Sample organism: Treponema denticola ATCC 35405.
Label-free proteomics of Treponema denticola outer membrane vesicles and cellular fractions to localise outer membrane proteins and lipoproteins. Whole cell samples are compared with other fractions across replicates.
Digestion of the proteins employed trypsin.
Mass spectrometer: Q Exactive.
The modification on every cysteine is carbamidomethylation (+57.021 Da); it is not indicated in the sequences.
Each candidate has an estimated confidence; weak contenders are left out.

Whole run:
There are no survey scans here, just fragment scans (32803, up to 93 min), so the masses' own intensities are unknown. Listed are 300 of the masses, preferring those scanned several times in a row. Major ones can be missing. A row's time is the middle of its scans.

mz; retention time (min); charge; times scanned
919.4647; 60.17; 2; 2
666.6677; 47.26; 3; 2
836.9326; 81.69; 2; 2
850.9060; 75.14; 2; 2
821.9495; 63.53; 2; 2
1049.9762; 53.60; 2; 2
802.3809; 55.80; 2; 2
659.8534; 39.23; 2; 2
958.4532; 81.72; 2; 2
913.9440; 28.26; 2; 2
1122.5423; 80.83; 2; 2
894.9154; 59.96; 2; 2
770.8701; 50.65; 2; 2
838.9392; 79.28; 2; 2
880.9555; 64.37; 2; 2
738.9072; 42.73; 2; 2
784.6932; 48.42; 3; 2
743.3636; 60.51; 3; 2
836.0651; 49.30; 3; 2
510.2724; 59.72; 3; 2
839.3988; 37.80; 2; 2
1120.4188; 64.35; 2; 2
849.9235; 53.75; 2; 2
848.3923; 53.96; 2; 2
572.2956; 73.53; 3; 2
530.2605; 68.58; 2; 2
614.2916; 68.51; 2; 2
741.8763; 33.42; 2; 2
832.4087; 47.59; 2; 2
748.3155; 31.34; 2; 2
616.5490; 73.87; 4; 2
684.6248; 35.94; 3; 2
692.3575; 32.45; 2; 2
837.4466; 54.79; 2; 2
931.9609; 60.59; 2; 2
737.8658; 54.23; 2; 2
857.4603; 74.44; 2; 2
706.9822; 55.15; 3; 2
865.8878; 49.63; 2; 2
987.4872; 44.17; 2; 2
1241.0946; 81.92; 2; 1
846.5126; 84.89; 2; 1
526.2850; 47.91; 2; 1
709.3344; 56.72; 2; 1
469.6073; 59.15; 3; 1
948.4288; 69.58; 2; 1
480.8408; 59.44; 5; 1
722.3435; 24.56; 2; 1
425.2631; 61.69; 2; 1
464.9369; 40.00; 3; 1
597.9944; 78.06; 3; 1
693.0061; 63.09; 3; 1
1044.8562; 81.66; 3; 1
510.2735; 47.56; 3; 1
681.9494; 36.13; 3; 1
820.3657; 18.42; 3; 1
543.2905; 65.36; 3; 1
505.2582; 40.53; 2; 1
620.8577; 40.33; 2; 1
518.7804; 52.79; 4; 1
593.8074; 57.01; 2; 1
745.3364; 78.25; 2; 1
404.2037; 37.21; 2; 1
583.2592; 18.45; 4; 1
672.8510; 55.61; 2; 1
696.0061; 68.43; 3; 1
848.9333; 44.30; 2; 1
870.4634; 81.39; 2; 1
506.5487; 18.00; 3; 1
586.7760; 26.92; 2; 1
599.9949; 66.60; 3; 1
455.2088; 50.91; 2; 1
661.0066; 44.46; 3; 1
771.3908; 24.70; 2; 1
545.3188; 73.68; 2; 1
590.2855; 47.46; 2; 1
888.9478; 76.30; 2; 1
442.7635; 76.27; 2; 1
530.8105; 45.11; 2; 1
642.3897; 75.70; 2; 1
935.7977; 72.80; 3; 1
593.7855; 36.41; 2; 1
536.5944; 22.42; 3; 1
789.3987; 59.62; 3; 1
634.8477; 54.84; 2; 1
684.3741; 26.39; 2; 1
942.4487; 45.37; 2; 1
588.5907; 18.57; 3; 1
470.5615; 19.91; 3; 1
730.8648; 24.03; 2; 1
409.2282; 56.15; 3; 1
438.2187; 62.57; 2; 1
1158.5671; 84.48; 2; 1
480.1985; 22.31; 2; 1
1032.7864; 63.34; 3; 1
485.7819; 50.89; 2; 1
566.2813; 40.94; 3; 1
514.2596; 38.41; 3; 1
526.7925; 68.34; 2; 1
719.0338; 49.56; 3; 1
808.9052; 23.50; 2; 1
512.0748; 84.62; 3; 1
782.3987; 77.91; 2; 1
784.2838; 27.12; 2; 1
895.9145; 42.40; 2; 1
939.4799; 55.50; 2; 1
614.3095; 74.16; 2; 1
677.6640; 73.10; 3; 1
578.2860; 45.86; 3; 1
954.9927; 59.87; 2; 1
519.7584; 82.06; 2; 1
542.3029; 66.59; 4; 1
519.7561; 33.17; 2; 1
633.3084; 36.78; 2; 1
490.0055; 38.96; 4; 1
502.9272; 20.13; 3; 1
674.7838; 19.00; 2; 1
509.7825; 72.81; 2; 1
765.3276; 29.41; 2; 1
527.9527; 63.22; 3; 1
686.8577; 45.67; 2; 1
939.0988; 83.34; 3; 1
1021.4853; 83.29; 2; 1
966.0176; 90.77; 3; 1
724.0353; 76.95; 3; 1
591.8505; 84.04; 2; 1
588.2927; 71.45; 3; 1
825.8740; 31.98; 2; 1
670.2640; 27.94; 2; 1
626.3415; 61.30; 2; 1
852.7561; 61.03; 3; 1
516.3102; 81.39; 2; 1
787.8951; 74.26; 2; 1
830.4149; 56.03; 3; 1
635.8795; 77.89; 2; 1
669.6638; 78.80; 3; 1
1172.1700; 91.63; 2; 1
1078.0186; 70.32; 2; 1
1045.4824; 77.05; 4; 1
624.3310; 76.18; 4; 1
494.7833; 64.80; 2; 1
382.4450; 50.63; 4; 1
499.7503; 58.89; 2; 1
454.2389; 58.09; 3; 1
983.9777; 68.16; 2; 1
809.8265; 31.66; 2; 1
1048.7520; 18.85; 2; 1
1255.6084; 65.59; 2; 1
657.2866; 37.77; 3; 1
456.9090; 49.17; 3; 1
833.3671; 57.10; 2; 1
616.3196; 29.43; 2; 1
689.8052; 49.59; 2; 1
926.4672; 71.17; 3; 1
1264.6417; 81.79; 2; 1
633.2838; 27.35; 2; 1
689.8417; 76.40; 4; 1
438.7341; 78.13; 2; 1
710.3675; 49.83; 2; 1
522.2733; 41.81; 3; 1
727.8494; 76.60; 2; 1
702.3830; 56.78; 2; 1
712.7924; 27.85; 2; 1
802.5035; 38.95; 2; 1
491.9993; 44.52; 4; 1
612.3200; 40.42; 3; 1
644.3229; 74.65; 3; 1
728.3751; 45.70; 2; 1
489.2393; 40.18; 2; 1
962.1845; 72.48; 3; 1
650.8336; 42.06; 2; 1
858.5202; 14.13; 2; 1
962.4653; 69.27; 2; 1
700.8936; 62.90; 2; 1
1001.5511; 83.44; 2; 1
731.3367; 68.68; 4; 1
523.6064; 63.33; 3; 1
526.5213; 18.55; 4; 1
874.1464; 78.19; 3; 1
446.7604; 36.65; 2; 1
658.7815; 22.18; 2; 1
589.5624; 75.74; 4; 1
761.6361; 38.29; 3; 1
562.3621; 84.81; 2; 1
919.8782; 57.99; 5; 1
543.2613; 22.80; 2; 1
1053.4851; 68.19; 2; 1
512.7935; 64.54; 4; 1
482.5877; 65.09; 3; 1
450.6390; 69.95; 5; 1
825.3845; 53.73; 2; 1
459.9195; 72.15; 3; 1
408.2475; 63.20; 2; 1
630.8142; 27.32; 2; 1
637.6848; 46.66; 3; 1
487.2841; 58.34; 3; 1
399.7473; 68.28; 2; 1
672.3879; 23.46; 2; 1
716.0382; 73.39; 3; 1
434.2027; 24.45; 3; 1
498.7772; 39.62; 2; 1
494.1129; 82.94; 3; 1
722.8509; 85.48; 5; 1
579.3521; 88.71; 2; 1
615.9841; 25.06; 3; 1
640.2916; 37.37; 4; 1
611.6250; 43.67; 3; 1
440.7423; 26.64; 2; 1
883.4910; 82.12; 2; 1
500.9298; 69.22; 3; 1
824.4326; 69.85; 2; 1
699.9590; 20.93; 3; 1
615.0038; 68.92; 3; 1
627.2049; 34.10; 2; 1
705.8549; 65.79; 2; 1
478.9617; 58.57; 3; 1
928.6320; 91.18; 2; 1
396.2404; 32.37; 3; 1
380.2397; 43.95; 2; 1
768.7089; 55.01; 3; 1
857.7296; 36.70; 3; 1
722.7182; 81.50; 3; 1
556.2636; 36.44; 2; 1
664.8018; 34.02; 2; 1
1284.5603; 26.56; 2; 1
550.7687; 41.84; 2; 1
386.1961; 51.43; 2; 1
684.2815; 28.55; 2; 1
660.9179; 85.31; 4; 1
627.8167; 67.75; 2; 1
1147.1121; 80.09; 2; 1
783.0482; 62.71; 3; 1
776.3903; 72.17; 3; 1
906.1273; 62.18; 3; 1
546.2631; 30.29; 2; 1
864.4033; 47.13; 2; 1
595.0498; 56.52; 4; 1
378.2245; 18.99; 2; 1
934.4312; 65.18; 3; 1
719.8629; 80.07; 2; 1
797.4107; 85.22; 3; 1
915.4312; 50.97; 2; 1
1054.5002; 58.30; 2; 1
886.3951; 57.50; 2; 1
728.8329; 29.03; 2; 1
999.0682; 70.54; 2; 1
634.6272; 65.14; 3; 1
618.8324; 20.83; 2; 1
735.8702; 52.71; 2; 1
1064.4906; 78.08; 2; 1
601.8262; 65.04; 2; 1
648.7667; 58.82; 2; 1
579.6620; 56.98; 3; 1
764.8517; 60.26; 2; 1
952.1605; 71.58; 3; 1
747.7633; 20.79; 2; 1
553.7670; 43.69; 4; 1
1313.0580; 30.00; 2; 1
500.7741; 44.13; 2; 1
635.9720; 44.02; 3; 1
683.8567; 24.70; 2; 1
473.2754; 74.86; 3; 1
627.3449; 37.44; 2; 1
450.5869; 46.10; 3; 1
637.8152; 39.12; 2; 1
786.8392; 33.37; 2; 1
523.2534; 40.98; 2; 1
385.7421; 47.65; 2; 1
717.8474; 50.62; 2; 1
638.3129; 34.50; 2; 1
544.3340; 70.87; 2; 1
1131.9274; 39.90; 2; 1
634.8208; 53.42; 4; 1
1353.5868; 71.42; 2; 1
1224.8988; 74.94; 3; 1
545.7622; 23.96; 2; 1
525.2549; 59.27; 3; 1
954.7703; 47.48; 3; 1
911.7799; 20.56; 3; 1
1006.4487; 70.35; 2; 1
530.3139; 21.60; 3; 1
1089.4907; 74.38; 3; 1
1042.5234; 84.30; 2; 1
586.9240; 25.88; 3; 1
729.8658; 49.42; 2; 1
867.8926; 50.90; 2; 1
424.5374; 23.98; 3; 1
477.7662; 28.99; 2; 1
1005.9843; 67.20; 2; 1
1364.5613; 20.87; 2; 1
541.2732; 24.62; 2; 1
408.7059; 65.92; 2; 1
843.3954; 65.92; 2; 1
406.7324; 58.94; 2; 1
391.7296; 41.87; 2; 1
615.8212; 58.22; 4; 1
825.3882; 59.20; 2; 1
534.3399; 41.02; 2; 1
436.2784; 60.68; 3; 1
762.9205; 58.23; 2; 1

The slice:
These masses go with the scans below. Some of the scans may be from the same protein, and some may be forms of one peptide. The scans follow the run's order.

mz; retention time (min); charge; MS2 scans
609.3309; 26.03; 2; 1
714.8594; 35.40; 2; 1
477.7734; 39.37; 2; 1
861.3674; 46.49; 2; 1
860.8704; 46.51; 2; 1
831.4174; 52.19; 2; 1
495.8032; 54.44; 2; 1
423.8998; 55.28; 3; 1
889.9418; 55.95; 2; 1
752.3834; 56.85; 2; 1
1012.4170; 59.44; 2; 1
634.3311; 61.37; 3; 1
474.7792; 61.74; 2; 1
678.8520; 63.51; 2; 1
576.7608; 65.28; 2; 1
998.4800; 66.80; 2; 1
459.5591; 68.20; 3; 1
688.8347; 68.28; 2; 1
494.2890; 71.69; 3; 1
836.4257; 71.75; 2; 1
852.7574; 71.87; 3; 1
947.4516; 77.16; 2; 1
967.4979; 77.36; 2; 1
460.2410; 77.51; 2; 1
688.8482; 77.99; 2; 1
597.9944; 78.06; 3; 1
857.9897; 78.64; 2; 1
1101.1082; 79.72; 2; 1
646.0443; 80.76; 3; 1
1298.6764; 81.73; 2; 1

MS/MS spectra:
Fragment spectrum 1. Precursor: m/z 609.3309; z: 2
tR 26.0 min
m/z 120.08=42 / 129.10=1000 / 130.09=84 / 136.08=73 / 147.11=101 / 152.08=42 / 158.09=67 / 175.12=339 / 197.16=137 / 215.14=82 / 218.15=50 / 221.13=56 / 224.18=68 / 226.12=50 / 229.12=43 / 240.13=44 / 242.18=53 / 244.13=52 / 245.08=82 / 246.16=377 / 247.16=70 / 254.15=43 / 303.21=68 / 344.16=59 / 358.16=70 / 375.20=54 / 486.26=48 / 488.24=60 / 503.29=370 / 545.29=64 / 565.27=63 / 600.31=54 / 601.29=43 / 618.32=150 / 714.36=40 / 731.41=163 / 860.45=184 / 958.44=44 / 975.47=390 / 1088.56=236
Best hit: KLDEIDKEAR isolated at M+1 (0.99)
Matched peaks: y1 +R at 175.12, y2 +A at 246.16, y3 +E at 375.20, y4 +K at 503.29, y5 +D at 618.32, y6 +I at 731.41, y7 +E at 860.45, y8 +D at 975.47, y8²⁺ at 488.24, y9 +L at 1088.56, b2 +KL at 242.18, b4 +DE at 486.26, b6 +ID at 714.36, y1-NH3 at 158.09, b2-H2O at 224.18, parent-NH3²⁺ at 600.31, int LD at 229.12, int DK at 244.13, int DE at 245.08, int LDE at 358.16

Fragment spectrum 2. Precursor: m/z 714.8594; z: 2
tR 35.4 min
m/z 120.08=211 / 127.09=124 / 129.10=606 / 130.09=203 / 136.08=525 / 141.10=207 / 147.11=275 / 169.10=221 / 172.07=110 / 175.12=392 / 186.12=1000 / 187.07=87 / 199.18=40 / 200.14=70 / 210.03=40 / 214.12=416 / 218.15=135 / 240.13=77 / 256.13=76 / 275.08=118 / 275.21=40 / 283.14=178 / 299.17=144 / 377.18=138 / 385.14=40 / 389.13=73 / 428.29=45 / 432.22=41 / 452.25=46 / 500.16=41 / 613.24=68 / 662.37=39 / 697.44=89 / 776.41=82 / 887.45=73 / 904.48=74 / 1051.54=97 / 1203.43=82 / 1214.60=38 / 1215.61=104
Best hit: NVYFQNCNLKK isolated at M+1 (0.99)
Matched peaks: y1 +K at 147.11, y2 +K at 275.21, y5 +CNL at 662.37, y6 +N at 776.41, y7 +Q at 904.48, y8 +F at 1051.54, y9 +Y at 1214.60, b2 +NV at 214.12, b3 +Y at 377.18, y1-H2O at 129.10, y1-NH3 at 130.09, y7-NH3 at 887.45, a2 at 186.12, int NC at 275.08, int NCN at 389.13, Imm-F at 120.08, Imm-Y at 136.08, y9 iso1 at 1215.61

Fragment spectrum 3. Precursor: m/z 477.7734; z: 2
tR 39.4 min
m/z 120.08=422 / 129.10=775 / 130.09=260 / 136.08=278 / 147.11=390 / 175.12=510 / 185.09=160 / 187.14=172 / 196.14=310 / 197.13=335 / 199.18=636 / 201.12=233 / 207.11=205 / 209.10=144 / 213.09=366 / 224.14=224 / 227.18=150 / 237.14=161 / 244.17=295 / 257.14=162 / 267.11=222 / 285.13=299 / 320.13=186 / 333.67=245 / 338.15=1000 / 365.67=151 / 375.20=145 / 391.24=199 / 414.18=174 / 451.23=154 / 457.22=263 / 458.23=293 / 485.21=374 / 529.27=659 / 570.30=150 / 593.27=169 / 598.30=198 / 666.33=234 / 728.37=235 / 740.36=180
Best hit: ILAEHFPK (0.98)
Matched peaks: y1 +K at 147.11, y2 +P at 244.17, y3 +F at 391.24, y6 +AEH at 728.37, b2 +IL at 227.18, y1-H2O at 129.10, y1-NH3 at 130.09, a2 at 199.18, int AEH-H2O at 320.13, int AEH at 338.15, int EHF at 414.18, int LAEH at 451.23, int AEHF at 485.21, Imm-F at 120.08

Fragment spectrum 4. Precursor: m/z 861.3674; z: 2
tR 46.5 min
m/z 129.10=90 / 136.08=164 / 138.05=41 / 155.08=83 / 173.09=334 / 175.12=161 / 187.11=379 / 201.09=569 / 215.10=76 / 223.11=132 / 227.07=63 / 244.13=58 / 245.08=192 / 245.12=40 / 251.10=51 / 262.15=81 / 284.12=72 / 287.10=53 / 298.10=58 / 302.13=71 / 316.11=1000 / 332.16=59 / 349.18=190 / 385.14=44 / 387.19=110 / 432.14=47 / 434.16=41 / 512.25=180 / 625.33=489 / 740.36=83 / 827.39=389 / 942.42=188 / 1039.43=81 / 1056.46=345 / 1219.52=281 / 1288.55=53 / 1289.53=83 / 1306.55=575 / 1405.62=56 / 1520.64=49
Best hit: AEDVSYNDSDLYSSR isolated at M+1 (0.99)
Matched peaks: y1 +R at 175.12, y2 +S at 262.15, y3 +S at 349.18, y4 +Y at 512.25, y5 +L at 625.33, y6 +D at 740.36, y7 +S at 827.39, y8 +D at 942.42, y9 +N at 1056.46, y10 +Y at 1219.52, y11 +S at 1306.55, y12 +V at 1405.62, y13 +D at 1520.64, b2 +AE at 201.09, b3 +D at 316.11, y2-NH3 at 245.12, y3-NH3 at 332.16, y9-NH3 at 1039.43, y11-H2O at 1288.55, y11-NH3 at 1289.53, b3-H2O at 298.10, a2 at 173.09, int VS at 187.11, int DV at 215.10, int SY-CO at 223.11, int ED-H2O at 227.07, int ED at 245.08, int SY at 251.10, int DVS-H2O at 284.12, int DVS at 302.13, int NDSD at 432.14, Imm-Y at 136.08

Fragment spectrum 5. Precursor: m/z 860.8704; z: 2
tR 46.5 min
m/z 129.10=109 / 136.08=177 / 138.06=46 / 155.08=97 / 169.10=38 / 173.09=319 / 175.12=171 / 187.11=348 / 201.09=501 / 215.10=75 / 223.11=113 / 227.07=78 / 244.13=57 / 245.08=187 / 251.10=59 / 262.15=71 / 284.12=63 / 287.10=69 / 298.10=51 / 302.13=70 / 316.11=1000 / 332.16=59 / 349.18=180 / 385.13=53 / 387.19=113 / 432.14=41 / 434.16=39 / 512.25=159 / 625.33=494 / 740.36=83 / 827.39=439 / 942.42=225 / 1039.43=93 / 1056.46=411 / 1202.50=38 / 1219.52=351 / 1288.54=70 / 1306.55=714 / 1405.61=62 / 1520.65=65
Best hit: AEDVSYNDSDLYSSR (0.99)
Matched peaks: y1 +R at 175.12, y2 +S at 262.15, y3 +S at 349.18, y4 +Y at 512.25, y5 +L at 625.33, y6 +D at 740.36, y7 +S at 827.39, y8 +D at 942.42, y9 +N at 1056.46, y10 +Y at 1219.52, y11 +S at 1306.55, y12 +V at 1405.61, y13 +D at 1520.65, b2 +AE at 201.09, b3 +D at 316.11, y3-NH3 at 332.16, y9-NH3 at 1039.43, y10-NH3 at 1202.50, y11-H2O at 1288.54, b3-H2O at 298.10, a2 at 173.09, int VS-H2O at 169.10, int VS at 187.11, int DV at 215.10, int SY-CO at 223.11, int ED-H2O at 227.07, int ED at 245.08, int SY at 251.10, int DVS-H2O at 284.12, int DVS at 302.13, int NDSD at 432.14, Imm-Y at 136.08

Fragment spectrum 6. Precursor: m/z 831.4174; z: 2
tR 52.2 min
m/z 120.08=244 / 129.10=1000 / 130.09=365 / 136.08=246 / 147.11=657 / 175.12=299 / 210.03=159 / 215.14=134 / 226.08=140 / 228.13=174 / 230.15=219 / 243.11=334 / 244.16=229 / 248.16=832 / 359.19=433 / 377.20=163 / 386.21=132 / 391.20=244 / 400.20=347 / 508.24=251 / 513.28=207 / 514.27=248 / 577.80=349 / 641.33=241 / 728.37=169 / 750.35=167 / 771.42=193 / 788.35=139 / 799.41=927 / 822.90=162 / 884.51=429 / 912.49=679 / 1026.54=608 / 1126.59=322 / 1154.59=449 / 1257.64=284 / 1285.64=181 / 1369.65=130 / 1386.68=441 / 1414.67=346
Best hit: RNEIQSAINQMETK (0.99)
Matched peaks: y1 +K at 147.11, y2 +T at 248.16, y3 +E at 377.20, y4 +M at 508.24, y6 +NQ at 750.35, b3 +RNE at 400.20, b4 +I at 513.28, b5 +Q at 641.33, b6 +S at 728.37, b7 +A at 799.41, b8 +I at 912.49, b9 +N at 1026.54, b10 +Q at 1154.59, b10²⁺ at 577.80, b11 +M at 1285.64, b12 +E at 1414.67, y1-H2O at 129.10, y1-NH3 at 130.09, y2-H2O at 230.15, y3-H2O at 359.19, b7-H2O²⁺ at 391.20, a10 at 1126.59, a11 at 1257.64, a12 at 1386.68, parent-NH3²⁺ at 822.90, int IN at 228.13, int NQ at 243.11

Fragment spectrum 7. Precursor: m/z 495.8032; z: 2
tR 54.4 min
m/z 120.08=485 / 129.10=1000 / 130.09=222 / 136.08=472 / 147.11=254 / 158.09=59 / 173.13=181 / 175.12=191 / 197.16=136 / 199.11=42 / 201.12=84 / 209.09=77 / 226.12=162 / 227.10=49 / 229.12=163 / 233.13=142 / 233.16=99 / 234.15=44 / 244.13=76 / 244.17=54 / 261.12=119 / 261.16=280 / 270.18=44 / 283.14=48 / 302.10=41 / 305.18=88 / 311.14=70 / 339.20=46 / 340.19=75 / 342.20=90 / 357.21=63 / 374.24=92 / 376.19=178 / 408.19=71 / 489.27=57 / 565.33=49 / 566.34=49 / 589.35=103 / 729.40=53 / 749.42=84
Best hit: KIDLFLNK (0.99)
Matched peaks: y1 +K at 147.11, y2 +N at 261.16, y3 +L at 374.24, y6 +DLF at 749.42, b3 +KID at 357.21, y1-H2O at 129.10, y1-NH3 at 130.09, y2-NH3 at 244.13, b3-H2O at 339.20, b3-NH3 at 340.19, int IDL at 342.20, int DLF at 376.19, int IDLF at 489.27, Imm-F at 120.08

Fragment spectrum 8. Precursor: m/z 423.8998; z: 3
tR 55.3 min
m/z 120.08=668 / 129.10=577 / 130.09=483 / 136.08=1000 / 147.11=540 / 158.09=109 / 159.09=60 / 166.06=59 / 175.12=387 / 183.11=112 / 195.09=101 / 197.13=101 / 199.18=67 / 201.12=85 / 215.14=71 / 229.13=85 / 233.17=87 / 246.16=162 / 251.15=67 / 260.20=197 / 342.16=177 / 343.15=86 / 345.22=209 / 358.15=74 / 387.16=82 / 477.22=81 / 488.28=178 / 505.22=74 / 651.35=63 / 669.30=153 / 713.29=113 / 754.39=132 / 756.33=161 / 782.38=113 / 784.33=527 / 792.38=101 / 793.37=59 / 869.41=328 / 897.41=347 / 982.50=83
Best hit: LDDRYYAIIK (0.90)
Matched peaks: y1 +K at 147.11, y2 +I at 260.20, b7 at 897.41, y1-H2O at 129.10, y1-NH3 at 130.09, a2 at 201.12, a7 at 869.41, int DDR at 387.16, Imm-Y at 136.08

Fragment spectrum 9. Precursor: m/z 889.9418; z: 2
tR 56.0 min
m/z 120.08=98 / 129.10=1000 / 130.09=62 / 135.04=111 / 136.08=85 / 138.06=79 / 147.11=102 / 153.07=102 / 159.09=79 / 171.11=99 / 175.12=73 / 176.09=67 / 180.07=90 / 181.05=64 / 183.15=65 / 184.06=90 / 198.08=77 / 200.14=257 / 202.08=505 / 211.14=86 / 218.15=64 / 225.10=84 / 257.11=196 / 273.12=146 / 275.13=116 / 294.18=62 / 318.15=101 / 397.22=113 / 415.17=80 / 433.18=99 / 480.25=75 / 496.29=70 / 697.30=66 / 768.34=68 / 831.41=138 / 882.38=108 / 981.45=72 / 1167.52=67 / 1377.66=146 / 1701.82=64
Best hit: SNAKPLWVNACNEFK isolated at M+1 (0.99)
Matched peaks: y1 +K at 147.11, y2 +F at 294.18, y5 +CNE at 697.30, y6 +A at 768.34, y7 +N at 882.38, y8 +V at 981.45, y9 +W at 1167.52, y11 +PL at 1377.66, b2 +SN at 202.08, b3 +A at 273.12, y1-H2O at 129.10, y1-NH3 at 130.09, y7-NH3²⁺ at 433.18, b5-H2O at 480.25, int PLW at 397.22, int PLWV at 496.29, Imm-F at 120.08, Imm-W at 159.09

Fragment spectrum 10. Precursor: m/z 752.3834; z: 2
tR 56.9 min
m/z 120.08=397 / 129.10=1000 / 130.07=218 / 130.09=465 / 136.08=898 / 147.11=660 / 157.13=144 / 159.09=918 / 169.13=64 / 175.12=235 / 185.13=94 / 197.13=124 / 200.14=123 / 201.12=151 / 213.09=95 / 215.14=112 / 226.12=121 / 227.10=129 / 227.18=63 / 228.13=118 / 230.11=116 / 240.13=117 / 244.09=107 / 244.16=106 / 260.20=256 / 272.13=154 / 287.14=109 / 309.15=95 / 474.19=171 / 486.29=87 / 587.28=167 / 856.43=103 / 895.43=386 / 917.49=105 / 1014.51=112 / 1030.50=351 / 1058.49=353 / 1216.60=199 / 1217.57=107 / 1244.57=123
Best hit: SDDRIPPNYWIK (0.99)
Matched peaks: y1 +K at 147.11, y2 +I at 260.20, y7 at 917.49, b4 at 474.19, b5 +I at 587.28, b8 +PPN at 895.43, b9 +Y at 1058.49, b10 +W at 1244.57, y1-H2O at 129.10, y1-NH3 at 130.09, a9 at 1030.50, int PPN at 309.15, Imm-Y at 136.08, Imm-W at 159.09

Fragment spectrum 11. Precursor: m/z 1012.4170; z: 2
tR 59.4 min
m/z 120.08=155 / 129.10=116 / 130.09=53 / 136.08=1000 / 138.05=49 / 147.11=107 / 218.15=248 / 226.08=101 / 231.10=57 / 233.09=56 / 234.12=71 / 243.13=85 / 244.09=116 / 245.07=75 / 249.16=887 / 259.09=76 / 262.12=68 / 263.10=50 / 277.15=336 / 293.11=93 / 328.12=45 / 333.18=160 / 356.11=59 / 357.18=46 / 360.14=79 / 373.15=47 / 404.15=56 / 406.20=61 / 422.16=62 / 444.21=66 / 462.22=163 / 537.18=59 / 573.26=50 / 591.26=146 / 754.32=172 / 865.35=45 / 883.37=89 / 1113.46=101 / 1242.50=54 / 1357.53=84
Best hit: YLENFDETEEYEEDAK (0.99)
Matched peaks: y1 +K at 147.11, y2 +A at 218.15, y3 +D at 333.18, y4 +E at 462.22, y5 +E at 591.26, y6 +Y at 754.32, y7 +E at 883.37, y9 +TE at 1113.46, y10 +E at 1242.50, y11 +D at 1357.53, b2 +YL at 277.15, b3 +E at 406.20, y1-H2O at 129.10, y1-NH3 at 130.09, y4-H2O at 444.21, y5-H2O at 573.26, y7-H2O at 865.35, a2 at 249.16, int EN-H2O at 226.08, int ET at 231.10, int NF-CO at 234.12, int LE at 243.13, int EN at 244.09, int DE at 245.07, int EE at 259.09, int NF at 262.12, int FD at 263.10, int EY at 293.11, int LEN at 357.18, int ETE at 360.14, int EEY-H2O at 404.15, int EEY at 422.16, int YEED at 537.18, Imm-F at 120.08, Imm-Y at 136.08

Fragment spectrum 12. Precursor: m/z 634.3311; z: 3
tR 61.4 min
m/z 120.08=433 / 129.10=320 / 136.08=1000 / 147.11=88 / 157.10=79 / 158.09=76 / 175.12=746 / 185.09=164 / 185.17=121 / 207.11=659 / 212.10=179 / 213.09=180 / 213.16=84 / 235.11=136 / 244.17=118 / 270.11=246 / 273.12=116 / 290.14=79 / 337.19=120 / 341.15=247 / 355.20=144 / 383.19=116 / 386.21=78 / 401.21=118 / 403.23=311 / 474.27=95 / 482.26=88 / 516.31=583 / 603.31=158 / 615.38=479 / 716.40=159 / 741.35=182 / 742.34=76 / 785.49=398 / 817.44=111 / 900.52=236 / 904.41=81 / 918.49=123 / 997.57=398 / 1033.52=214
Best hit: TKGNPNEYPDGLVILDR (0.99)
Matched peaks: y1 +R at 175.12, y2 +D at 290.14, y3 +L at 403.23, y4 +I at 516.31, y5 +V at 615.38, y7 +GL at 785.49, y8 +D at 900.52, y9 +P at 997.57, b4 at 401.21, b7 +PNE at 741.35, y1-NH3 at 158.09, y2-NH3 at 273.12, y3-NH3 at 386.21, int PD-CO at 185.09, int LV-CO at 185.17, int NP at 212.10, int PD at 213.09, int LV at 213.16, int PDG at 270.11, int PNE at 341.15, int PDGL at 383.19, int PDGLV at 482.26, Imm-Y at 136.08

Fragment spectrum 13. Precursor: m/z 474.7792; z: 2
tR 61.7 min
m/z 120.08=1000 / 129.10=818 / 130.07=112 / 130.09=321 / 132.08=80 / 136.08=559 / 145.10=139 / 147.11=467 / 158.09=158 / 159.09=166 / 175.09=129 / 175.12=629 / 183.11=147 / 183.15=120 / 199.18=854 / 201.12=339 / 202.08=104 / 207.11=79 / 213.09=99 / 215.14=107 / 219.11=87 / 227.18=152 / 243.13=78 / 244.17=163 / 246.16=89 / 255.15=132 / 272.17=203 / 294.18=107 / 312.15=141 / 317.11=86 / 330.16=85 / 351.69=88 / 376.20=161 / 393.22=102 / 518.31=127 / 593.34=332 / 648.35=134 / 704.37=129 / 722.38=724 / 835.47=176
Best hit: IIESIFAR (0.99)
Matched peaks: y1 +R at 175.12, y2 +A at 246.16, y3 +F at 393.22, y5 +SI at 593.34, y6 +E at 722.38, y7 +I at 835.47, b2 +II at 227.18, y1-NH3 at 158.09, y3-NH3 at 376.20, y6-H2O at 704.37, a2 at 199.18, int SI-H2O at 183.11, int SI at 201.12, int IE-CO at 215.14, int FA at 219.11, int IE at 243.13, int IES-H2O at 312.15, int IES at 330.16, Imm-F at 120.08

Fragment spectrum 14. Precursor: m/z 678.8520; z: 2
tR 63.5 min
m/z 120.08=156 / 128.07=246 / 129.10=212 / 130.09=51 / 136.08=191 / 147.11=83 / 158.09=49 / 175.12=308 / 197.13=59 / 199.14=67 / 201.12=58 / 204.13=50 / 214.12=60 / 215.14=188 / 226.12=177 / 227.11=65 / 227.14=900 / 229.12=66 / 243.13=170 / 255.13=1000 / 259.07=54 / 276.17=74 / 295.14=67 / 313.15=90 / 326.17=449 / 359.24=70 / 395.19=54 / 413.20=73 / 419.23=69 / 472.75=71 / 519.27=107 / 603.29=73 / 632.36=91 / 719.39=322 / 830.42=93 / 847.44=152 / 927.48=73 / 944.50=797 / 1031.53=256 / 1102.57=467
Best hit: unidentified

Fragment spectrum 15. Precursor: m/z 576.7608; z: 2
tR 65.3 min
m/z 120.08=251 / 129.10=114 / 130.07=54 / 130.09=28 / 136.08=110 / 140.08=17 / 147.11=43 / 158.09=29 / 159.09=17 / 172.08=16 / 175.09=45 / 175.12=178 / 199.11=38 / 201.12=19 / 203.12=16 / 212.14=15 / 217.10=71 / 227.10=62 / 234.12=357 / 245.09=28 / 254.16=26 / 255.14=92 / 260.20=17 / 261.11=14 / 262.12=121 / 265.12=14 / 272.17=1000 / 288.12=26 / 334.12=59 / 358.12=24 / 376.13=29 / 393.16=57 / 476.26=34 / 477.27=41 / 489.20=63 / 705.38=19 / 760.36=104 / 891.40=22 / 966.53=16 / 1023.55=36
Best hit: NFMPEFDPR (0.98)
Matched peaks: y1 +R at 175.12, y2 +P at 272.17, y6 at 760.36, y7 +M at 891.40, b2 +NF at 262.12, b3 +M at 393.16, y1-NH3 at 158.09, y2-H2O at 254.16, y2-NH3 at 255.14, b2-NH3 at 245.09, b3-NH3 at 376.13, a2 at 234.12, int PE-CO at 199.11, int PE at 227.10, int PEFD at 489.20, Imm-F at 120.08

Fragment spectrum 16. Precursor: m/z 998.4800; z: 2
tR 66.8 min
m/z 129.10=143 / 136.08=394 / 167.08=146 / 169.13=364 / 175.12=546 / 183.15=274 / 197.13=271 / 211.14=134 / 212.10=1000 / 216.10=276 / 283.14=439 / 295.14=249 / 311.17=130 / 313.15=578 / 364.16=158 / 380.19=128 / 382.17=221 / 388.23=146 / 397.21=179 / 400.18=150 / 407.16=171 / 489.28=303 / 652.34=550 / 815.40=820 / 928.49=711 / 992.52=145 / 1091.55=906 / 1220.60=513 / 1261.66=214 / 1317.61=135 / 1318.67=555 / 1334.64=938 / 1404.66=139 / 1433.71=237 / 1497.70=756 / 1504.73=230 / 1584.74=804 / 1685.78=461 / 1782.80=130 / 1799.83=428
Best hit: VPNTSYNEYLYYTNVR (0.99)
Matched peaks: y1 +R at 175.12, y3 +NV at 388.23, y4 +T at 489.28, y5 +Y at 652.34, y6 +Y at 815.40, y7 +L at 928.49, y8 +Y at 1091.55, y9 +E at 1220.60, y10 +N at 1334.64, y11 +Y at 1497.70, y12 +S at 1584.74, y13 +T at 1685.78, y14 +N at 1799.83, b2 +VP at 197.13, b3 +N at 311.17, y10-NH3 at 1317.61, y14-NH3 at 1782.80, a2 at 169.13, int PN at 212.10, int NT at 216.10, int PNT-H2O at 295.14, int PNT at 313.15, int PNTS at 400.18, int YNE at 407.16, Imm-Y at 136.08

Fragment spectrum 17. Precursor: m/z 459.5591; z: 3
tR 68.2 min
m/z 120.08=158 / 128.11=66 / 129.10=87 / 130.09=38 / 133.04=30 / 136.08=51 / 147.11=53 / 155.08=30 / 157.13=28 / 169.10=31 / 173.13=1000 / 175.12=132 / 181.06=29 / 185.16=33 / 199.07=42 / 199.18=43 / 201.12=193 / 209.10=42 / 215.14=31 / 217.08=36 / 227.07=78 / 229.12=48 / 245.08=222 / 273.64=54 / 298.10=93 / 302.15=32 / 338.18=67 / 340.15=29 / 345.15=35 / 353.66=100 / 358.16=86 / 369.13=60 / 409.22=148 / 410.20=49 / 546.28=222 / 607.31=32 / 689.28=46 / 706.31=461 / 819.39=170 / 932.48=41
Best hit: SLEDLICHAYR (0.99)
Matched peaks: y1 +R at 175.12, y2 +Y at 338.18, y3 +A at 409.22, y4 +H at 546.28, y4²⁺ at 273.64, y5 +C at 706.31, y5²⁺ at 353.66, y6 +I at 819.39, y6²⁺ at 410.20, y7 +L at 932.48, b2 +SL at 201.12, y5-NH3 at 689.28, y5-NH3²⁺ at 345.15, a2 at 173.13, int HA at 209.10, int ED-CO at 217.08, int ED-H2O at 227.07, int DL at 229.12, int ED at 245.08, int CH at 298.10, int LED-H2O at 340.15, int LED at 358.16, int CHA at 369.13, Imm-C(cam) at 133.04, Imm-Y at 136.08

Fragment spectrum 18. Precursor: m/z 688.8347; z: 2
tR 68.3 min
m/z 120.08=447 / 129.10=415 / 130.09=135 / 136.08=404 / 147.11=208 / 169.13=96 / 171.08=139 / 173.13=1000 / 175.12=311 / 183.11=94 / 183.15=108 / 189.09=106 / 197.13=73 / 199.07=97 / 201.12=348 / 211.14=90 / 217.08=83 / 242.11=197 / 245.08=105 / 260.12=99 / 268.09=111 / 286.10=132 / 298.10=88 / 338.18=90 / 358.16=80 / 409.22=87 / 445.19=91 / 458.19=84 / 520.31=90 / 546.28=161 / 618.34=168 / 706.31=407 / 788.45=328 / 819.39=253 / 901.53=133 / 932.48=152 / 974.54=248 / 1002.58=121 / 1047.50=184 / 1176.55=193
The same neutral mass as scan 17, in a different charge state and at about the same time. Recurring here: scan 17's b2, y1, y2, y3, y4, y5, y6 and y7.
Best hit: SLEDLICHAYR (0.99)
Matched peaks: y1 +R at 175.12, y2 +Y at 338.18, y3 +A at 409.22, y4 +H at 546.28, y5 +C at 706.31, y6 +I at 819.39, y7 +L at 932.48, y8 +D at 1047.50, y9 +E at 1176.55, b2 +SL at 201.12, b4 +ED at 445.19, b2-H2O at 183.11, a2 at 173.13, int ED-CO at 217.08, int ED at 245.08, int CH at 298.10, int LED at 358.16, Imm-Y at 136.08

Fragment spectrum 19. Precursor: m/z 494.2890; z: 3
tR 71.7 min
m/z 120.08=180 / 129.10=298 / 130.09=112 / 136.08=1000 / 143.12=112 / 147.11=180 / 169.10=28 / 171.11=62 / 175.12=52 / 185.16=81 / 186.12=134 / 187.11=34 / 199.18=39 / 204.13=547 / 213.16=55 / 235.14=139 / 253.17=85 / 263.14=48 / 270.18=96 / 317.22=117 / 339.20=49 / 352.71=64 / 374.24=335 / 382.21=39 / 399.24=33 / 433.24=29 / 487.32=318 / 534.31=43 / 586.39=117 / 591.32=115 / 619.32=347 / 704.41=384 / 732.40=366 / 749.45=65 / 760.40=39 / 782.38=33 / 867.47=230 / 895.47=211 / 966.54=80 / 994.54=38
Best hit: LREYGLYVLGIGK (0.99)
Matched peaks: y1 +K at 147.11, y2 +G at 204.13, y3 +I at 317.22, y4 +G at 374.24, y5 +L at 487.32, y6 +V at 586.39, y7 +Y at 749.45, b3 +LRE at 399.24, b5 +YG at 619.32, b6 +L at 732.40, b7 +Y at 895.47, b8 +V at 994.54, y1-H2O at 129.10, y1-NH3 at 130.09, y2-H2O at 186.12, y2-NH3 at 187.11, b2-NH3 at 253.17, b3-NH3 at 382.21, a5 at 591.32, a6 at 704.41, a7 at 867.47, a8 at 966.54, int GL-CO at 143.12, int GL at 171.11, int VL-CO at 185.16, int VL at 213.16, int YV-CO at 235.14, int YV at 263.14, int VLG at 270.18, int GLYV at 433.24, Imm-Y at 136.08

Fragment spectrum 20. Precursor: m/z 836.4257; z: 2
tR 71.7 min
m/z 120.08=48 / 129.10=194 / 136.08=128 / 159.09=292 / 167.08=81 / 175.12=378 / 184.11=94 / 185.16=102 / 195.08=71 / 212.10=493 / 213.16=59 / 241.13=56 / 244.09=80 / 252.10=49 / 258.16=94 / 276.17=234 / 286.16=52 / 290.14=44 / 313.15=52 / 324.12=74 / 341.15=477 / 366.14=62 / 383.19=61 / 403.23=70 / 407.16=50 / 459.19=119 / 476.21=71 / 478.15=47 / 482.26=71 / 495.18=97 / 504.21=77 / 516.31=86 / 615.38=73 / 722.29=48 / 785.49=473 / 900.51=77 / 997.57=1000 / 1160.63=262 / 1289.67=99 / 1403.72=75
Relative to scan 12, this peptide measures about 229.13 Da lighter. The peaks in common include scan 12's y1, y2, y3, y4, y5, y7, y8 and y9.
Best hit: GNPNEYPDGLVILDR (0.90)
Matched peaks: y1 +R at 175.12, y2 +D at 290.14, y3 +L at 403.23, y4 +I at 516.31, y5 +V at 615.38, y7 +GL at 785.49, y8 +D at 900.51, y9 +P at 997.57, y10 +Y at 1160.63, y11 +E at 1289.67, y12 +N at 1403.72, b3-NH3 at 252.10, b4-NH3 at 366.14, b5-NH3 at 495.18, int NP-CO at 184.11, int LV-CO at 185.16, int NP at 212.10, int LV at 213.16, int NE at 244.09, int PNE at 341.15, int PDGL at 383.19, int NEY at 407.16, int PDGLV at 482.26, int PNEY at 504.21, Imm-Y at 136.08

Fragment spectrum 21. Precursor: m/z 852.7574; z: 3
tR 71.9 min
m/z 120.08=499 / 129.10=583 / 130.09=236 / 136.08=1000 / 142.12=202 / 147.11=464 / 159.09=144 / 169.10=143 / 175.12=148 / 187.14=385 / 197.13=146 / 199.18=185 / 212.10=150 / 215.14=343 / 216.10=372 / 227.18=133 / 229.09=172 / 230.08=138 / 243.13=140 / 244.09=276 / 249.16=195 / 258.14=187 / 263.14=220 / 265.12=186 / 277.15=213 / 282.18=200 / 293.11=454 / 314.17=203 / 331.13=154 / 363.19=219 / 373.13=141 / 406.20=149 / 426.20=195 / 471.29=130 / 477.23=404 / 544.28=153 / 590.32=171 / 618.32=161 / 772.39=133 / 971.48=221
Best hit: ITDNFDFNNQRPNLLYINSEK isolated at M+1 (0.90)
Matched peaks: y1 +K at 147.11, y3 +SE at 363.19, y4 +N at 477.23, y5 +I at 590.32, b2 +IT at 215.14, y1-H2O at 129.10, y1-NH3 at 130.09, y2-H2O at 258.14, b2-H2O at 197.13, b4-H2O at 426.20, a2 at 187.14, int LL-CO at 199.18, int PN at 212.10, int LL at 227.18, int NN at 229.09, int DN at 230.08, int LY-CO at 249.16, int LY at 277.15, int TDN at 331.13, Imm-F at 120.08, Imm-Y at 136.08

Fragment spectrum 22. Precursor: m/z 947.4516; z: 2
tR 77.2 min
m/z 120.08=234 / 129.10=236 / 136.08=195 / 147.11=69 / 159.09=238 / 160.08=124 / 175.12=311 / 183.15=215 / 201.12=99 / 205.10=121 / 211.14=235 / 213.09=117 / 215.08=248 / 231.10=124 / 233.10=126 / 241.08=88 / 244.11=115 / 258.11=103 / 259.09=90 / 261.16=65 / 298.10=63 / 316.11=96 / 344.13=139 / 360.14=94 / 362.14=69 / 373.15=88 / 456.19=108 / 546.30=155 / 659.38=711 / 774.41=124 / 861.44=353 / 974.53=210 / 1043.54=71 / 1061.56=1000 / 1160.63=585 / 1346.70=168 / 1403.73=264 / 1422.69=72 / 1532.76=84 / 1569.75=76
Best hit: MTEEGWVSLSDLGNSIR (0.99)
Matched peaks: y1 +R at 175.12, y5 at 546.30, y6 +L at 659.38, y7 +D at 774.41, y8 +S at 861.44, y9 +L at 974.53, y10 +S at 1061.56, y11 +V at 1160.63, y12 +W at 1346.70, y13 +G at 1403.73, y14 +E at 1532.76, b2 +MT at 233.10, b3 +E at 362.14, y10-H2O at 1043.54, b2-H2O at 215.08, b3-H2O at 344.13, a2 at 205.10, int SL at 201.12, int TE-H2O at 213.09, int TE at 231.10, int EE-H2O at 241.08, int GW at 244.11, int EE at 259.09, int EEG-H2O at 298.10, int EEG at 316.11, int TEE at 360.14, int EGW at 373.15, Imm-W at 159.09

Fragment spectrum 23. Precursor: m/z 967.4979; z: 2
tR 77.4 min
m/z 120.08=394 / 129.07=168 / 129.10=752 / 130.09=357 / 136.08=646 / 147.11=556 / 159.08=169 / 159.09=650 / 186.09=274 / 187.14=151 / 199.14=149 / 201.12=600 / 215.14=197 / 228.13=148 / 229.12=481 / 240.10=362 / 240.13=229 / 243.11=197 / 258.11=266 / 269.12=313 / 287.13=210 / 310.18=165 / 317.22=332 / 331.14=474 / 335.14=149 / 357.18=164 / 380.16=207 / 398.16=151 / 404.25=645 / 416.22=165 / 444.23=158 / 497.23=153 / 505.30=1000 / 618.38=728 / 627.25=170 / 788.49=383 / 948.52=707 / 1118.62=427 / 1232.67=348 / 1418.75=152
Best hit: VEQGTWNGICGIITSGLK isolated at M+1 (0.99)
Matched peaks: y1 +K at 147.11, y3 +GL at 317.22, y4 +S at 404.25, y5 +T at 505.30, y6 +I at 618.38, y8 +GI at 788.49, y9 +C at 948.52, y11 +GI at 1118.62, y12 +N at 1232.67, y13 +W at 1418.75, b2 +VE at 229.12, b3 +Q at 357.18, y1-H2O at 129.10, y1-NH3 at 130.09, b5-H2O at 497.23, a2 at 201.12, int GT at 159.08, int QG at 186.09, int IT-CO at 187.14, int IT at 215.14, int EQ-H2O at 240.10, int EQ at 258.11, int QGT-H2O at 269.12, int QGT at 287.13, int GIC at 331.14, int ICGI at 444.23, Imm-W at 159.09

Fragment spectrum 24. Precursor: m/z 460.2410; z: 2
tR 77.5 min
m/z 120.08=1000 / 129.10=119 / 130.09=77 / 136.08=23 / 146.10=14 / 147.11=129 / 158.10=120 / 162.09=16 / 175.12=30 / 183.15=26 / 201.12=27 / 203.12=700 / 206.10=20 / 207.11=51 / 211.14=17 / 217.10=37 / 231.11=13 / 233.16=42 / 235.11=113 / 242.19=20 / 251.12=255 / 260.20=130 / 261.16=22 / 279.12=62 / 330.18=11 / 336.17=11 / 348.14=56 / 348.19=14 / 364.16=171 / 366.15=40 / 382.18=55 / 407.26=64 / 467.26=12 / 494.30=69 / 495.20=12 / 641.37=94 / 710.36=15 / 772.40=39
Best hit: FMFSFLK (0.99)
Matched peaks: y1 +K at 147.11, y2 +L at 260.20, y3 +F at 407.26, y4 +S at 494.30, y5 +F at 641.37, y6 +M at 772.40, b2 +FM at 279.12, y1-H2O at 129.10, y1-NH3 at 130.09, y2-H2O at 242.19, b4-H2O at 495.20, a2 at 251.12, int FS-CO at 207.11, int FS-H2O at 217.10, int FL-CO at 233.16, int FS at 235.11, int FL at 261.16, int SFL-H2O at 330.18, int MFS-H2O at 348.14, int SFL at 348.19, int FSF-H2O at 364.16, int MFS at 366.15, int FSF at 382.18, Imm-F at 120.08

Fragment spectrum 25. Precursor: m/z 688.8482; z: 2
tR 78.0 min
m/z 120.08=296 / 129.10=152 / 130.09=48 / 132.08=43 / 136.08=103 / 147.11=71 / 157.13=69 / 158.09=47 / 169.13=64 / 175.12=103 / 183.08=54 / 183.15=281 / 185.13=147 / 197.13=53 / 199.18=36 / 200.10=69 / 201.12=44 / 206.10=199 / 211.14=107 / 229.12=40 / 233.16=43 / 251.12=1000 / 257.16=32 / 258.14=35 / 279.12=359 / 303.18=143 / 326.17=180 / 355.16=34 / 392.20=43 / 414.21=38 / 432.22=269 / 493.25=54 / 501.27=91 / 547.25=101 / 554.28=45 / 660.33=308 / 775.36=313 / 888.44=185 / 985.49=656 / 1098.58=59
Best hit: MFLPLDLDEAGR (0.99)
Matched peaks: y1 +R at 175.12, y3 +AG at 303.18, y4 +E at 432.22, y5 +D at 547.25, y6 +L at 660.33, y7 +D at 775.36, y8 +L at 888.44, y9 +P at 985.49, y9²⁺ at 493.25, y10 +L at 1098.58, b2 +MF at 279.12, b3 +L at 392.20, y1-NH3 at 158.09, y4-H2O at 414.21, a2 at 251.12, int LP-CO at 183.15, int LD-CO at 201.12, int LP at 211.14, int LD at 229.12, int PLD at 326.17, int PLDLD at 554.28, Imm-F at 120.08

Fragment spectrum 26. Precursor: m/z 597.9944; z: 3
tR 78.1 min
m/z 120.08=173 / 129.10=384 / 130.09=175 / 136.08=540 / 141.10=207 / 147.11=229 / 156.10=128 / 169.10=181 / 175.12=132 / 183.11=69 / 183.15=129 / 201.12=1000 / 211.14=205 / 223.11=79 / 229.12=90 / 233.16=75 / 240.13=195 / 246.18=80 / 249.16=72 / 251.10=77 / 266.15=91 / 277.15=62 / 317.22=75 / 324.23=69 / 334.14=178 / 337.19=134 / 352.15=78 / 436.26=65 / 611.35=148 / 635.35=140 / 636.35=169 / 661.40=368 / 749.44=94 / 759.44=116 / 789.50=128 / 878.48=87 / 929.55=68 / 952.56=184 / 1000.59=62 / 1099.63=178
Best hit: DITSYLFYKPILYR (0.90)
Matched peaks: y1 +R at 175.12, y5 at 661.40, y6 +K at 789.50, y7 +Y at 952.56, y8 +F at 1099.63, b2 +DI at 229.12, a2 at 201.12, int PI-CO at 183.15, int PI at 211.14, int SY-CO at 223.11, int YL-CO at 249.16, int SY at 251.10, int YL at 277.15, int PIL at 324.23, int TSY-H2O at 334.14, int TSY at 352.15, Imm-F at 120.08, Imm-Y at 136.08

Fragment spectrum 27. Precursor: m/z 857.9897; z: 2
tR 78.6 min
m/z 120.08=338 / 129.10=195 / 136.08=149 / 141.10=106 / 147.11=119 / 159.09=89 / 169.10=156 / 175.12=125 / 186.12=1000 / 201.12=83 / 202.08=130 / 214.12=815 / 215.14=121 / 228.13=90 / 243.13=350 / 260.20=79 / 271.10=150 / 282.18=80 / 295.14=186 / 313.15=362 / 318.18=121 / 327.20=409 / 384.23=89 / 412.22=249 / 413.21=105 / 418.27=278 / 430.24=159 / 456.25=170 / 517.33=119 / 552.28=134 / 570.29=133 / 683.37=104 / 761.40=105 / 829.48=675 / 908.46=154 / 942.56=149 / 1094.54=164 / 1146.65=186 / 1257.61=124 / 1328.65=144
Best hit: NVLELGFLPSQVSALK (0.99)
Matched peaks: y1 +K at 147.11, y2 +L at 260.20, y4 +SA at 418.27, y5 +V at 517.33, y8 +PSQ at 829.48, y9 +L at 942.56, y11 +GF at 1146.65, b2 +NV at 214.12, b3 +L at 327.20, b4 +E at 456.25, y1-H2O at 129.10, a2 at 186.12, int LE-CO at 215.14, int QV at 228.13, int LE at 243.13, int PSQ-H2O at 295.14, int PSQ at 313.15, int LGF at 318.18, int PSQV at 412.22, int PSQVSA at 570.29, Imm-F at 120.08
Likely also present: NSSVAYWFSLMPASR [z=2] - y1 at 175.12, b2 at 202.08, y4 at 430.24, y7 at 761.40, y8 at 908.46, y9 at 1094.54, y10 at 1257.61, y11 at 1328.65

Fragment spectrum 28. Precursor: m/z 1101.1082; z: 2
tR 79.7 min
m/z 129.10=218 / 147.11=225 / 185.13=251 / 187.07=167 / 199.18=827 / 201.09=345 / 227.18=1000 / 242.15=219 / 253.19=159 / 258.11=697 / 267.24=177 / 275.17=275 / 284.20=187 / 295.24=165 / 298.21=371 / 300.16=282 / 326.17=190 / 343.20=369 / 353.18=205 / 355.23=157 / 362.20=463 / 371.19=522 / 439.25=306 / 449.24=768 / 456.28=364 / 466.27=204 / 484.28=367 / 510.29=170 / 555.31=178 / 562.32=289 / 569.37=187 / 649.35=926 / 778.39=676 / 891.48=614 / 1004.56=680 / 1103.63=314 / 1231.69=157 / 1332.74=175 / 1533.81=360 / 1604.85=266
Best hit: LLAEGLASNTQVLLESLSSGAK (0.99)
Matched peaks: y1 +K at 147.11, y3 +GA at 275.17, y4 +S at 362.20, y5 +S at 449.24, y6 +L at 562.32, y7 +S at 649.35, y8 +E at 778.39, y9 +L at 891.48, y10 +L at 1004.56, y11 +V at 1103.63, y12 +Q at 1231.69, y13 +T at 1332.74, y15 +SN at 1533.81, y16 +A at 1604.85, b2 +LL at 227.18, b3 +A at 298.21, b5 +EG at 484.28, y1-H2O at 129.10, b5-H2O at 466.27, a2 at 199.18, a5 at 456.28, int LA at 185.13, int EG at 187.07, int AE at 201.09, int GLA at 242.15, int AEG at 258.11, int EGL at 300.16, int LAEG at 371.19

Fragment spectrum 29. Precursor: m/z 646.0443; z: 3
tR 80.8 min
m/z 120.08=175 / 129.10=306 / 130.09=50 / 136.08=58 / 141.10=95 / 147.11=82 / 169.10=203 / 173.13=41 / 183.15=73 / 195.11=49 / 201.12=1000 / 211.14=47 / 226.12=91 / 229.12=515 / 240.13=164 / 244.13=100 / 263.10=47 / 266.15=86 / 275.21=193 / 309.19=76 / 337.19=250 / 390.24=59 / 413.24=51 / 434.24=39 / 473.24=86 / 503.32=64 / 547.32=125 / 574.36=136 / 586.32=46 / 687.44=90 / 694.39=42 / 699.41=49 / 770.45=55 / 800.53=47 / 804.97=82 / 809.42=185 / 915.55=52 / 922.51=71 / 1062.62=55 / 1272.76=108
Best hit: DIVPPAAPIFDLLALDKK (0.99)
Matched peaks: y1 +K at 147.11, y2 +K at 275.21, y3 +D at 390.24, y4 +L at 503.32, y5 +A at 574.36, y6 +L at 687.44, y8 +DL at 915.55, y9 +F at 1062.62, y11 +PI at 1272.76, y15²⁺ at 804.97, b2 +DI at 229.12, y1-H2O at 129.10, y1-NH3 at 130.09, y13-NH3²⁺ at 699.41, a2 at 201.12, int PA-CO at 141.10, int PA at 169.10, int PI-CO at 183.15, int PP at 195.11, int PI at 211.14, int PAA at 240.13, int DK at 244.13, int FD at 263.10, int PPA at 266.15, int PPAA at 337.19, int DLLA at 413.24, int PPAAP at 434.24, int PIFD at 473.24, int PPAAPI at 547.32, int PIFDL at 586.32, Imm-F at 120.08

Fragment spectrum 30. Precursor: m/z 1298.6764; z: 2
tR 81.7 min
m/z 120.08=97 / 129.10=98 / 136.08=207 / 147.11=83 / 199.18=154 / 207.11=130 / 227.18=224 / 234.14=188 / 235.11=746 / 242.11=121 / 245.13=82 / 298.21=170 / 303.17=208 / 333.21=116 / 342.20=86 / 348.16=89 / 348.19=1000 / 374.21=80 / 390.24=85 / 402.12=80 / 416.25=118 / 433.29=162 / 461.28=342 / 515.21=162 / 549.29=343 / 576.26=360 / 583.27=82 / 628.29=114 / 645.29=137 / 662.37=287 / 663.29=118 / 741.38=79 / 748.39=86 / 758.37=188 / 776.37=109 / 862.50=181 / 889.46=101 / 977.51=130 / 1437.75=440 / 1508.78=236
Best hit: YAILIDGDNIAPSYLDSIISEVSK (0.99)
Matched peaks: y1 +K at 147.11, y2 +S at 234.14, y3 +V at 333.21, y5 +SE at 549.29, y6 +I at 662.37, y9 +DSI at 977.51, y13 at 1437.75, y14 +A at 1508.78, b2 +YA at 235.11, b3 +I at 348.19, b4 +L at 461.28, y1-H2O at 129.10, a2 at 207.11, int IL-CO at 199.18, int IL at 227.18, int AIL at 298.21, int LID at 342.20, int PSY at 348.16, int DGDN at 402.12, int PSYLD at 576.26, Imm-Y at 136.08

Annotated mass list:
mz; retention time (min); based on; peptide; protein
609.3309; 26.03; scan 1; KLDEIDKEAR isolated at M+1; HAMP domain protein (Q73KV2)
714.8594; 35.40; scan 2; NVYFQNCNLKK isolated at M+1; Pentapeptide repeat family protein (Q73NC7)
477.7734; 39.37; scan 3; ILAEHFPK; TPM domain-containing protein (Q73JY5)
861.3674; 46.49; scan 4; AEDVSYNDSDLYSSR isolated at M+1; Pentapeptide repeat family protein (Q73NC7)
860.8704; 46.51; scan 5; AEDVSYNDSDLYSSR; Pentapeptide repeat family protein (Q73NC7)
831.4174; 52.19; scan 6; RNEIQSAINQMETK; HAMP domain protein (Q73KV2)
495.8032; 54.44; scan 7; KIDLFLNK; HAMP domain protein (Q73KV2)
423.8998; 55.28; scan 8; LDDRYYAIIK; HAMP domain protein (Q73KV2)
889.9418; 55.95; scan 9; SNAKPLWVNACNEFK isolated at M+1; HTH OST-type domain-containing protein (Q73JX7)
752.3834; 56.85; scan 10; SDDRIPPNYWIK; HTH OST-type domain-containing protein (Q73JX7)
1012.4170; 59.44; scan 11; YLENFDETEEYEEDAK; HTH OST-type domain-containing protein (Q73JX7)
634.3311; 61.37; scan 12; TKGNPNEYPDGLVILDR; TPM domain-containing protein (Q73JY5)
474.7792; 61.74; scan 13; IIESIFAR; HAMP domain protein (Q73KV2)
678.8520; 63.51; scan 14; not assigned; -
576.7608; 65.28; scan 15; NFMPEFDPR; HTH OST-type domain-containing protein (Q73JX7)
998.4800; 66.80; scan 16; VPNTSYNEYLYYTNVR; HAMP domain protein (Q73KV2)
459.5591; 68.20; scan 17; SLEDLICHAYR; HTH OST-type domain-containing protein (Q73JX7)
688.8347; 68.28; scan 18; SLEDLICHAYR; HTH OST-type domain-containing protein (Q73JX7)
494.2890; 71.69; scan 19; LREYGLYVLGIGK; HTH OST-type domain-containing protein (Q73JX7)
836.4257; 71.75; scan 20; GNPNEYPDGLVILDR; TPM domain-containing protein (Q73JY5)
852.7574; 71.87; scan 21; ITDNFDFNNQRPNLLYINSEK isolated at M+1; HAMP domain protein (Q73KV2)
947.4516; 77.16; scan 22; MTEEGWVSLSDLGNSIR; HTH OST-type domain-containing protein (Q73JX7)
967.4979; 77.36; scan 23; VEQGTWNGICGIITSGLK isolated at M+1; TPM domain-containing protein (Q73JY5)
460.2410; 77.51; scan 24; FMFSFLK; Pentapeptide repeat family protein (Q73NC7)
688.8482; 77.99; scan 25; MFLPLDLDEAGR; HAMP domain protein (Q73KV2)
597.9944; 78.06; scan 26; DITSYLFYKPILYR; HAMP domain protein (Q73KV2)
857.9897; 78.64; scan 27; NVLELGFLPSQVSALK; HAMP domain protein (Q73KV2)
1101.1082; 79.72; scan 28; LLAEGLASNTQVLLESLSSGAK; HAMP domain protein (Q73KV2)
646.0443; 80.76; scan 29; DIVPPAAPIFDLLALDKK; HAMP domain protein (Q73KV2)
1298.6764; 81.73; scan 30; YAILIDGDNIAPSYLDSIISEVSK; HTH OST-type domain-containing protein (Q73JX7)

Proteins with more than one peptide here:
- Scans 1, 6, 7, 8, 13, 16, 21, 25, 26, 27, 28 and 29: 12 peptides of HAMP domain protein (TDE_2115, Q73KV2). These scans cover residues 243-263, 485-502, 846-867, 874-889, 946-955, 987-1000, 1027-1040, 1168-1179, 1213-1222, 1407-1414, 1475-1482 and 1495-1510 of its 1526 residues.
- Scans 2, 4, 5 and 24: 3 peptides of Pentapeptide repeat family protein (TDE_1228, Q73NC7). These scans cover residues 113-145 of its 175 residues.
- Scans 3, 12, 20 and 23: 4 peptides of TPM domain-containing protein (TDE_2528, Q73JY5). These scans cover residues 171-188 and 206-230 of its 230 residues.
- Scans 9, 10, 11, 15, 17, 18, 19, 22 and 30: 8 peptides of HTH OST-type domain-containing protein (TDE_2536, Q73JX7). These scans cover residues 5-28, 108-151, 158-168, 172-197 and 219-230 of its 313 residues.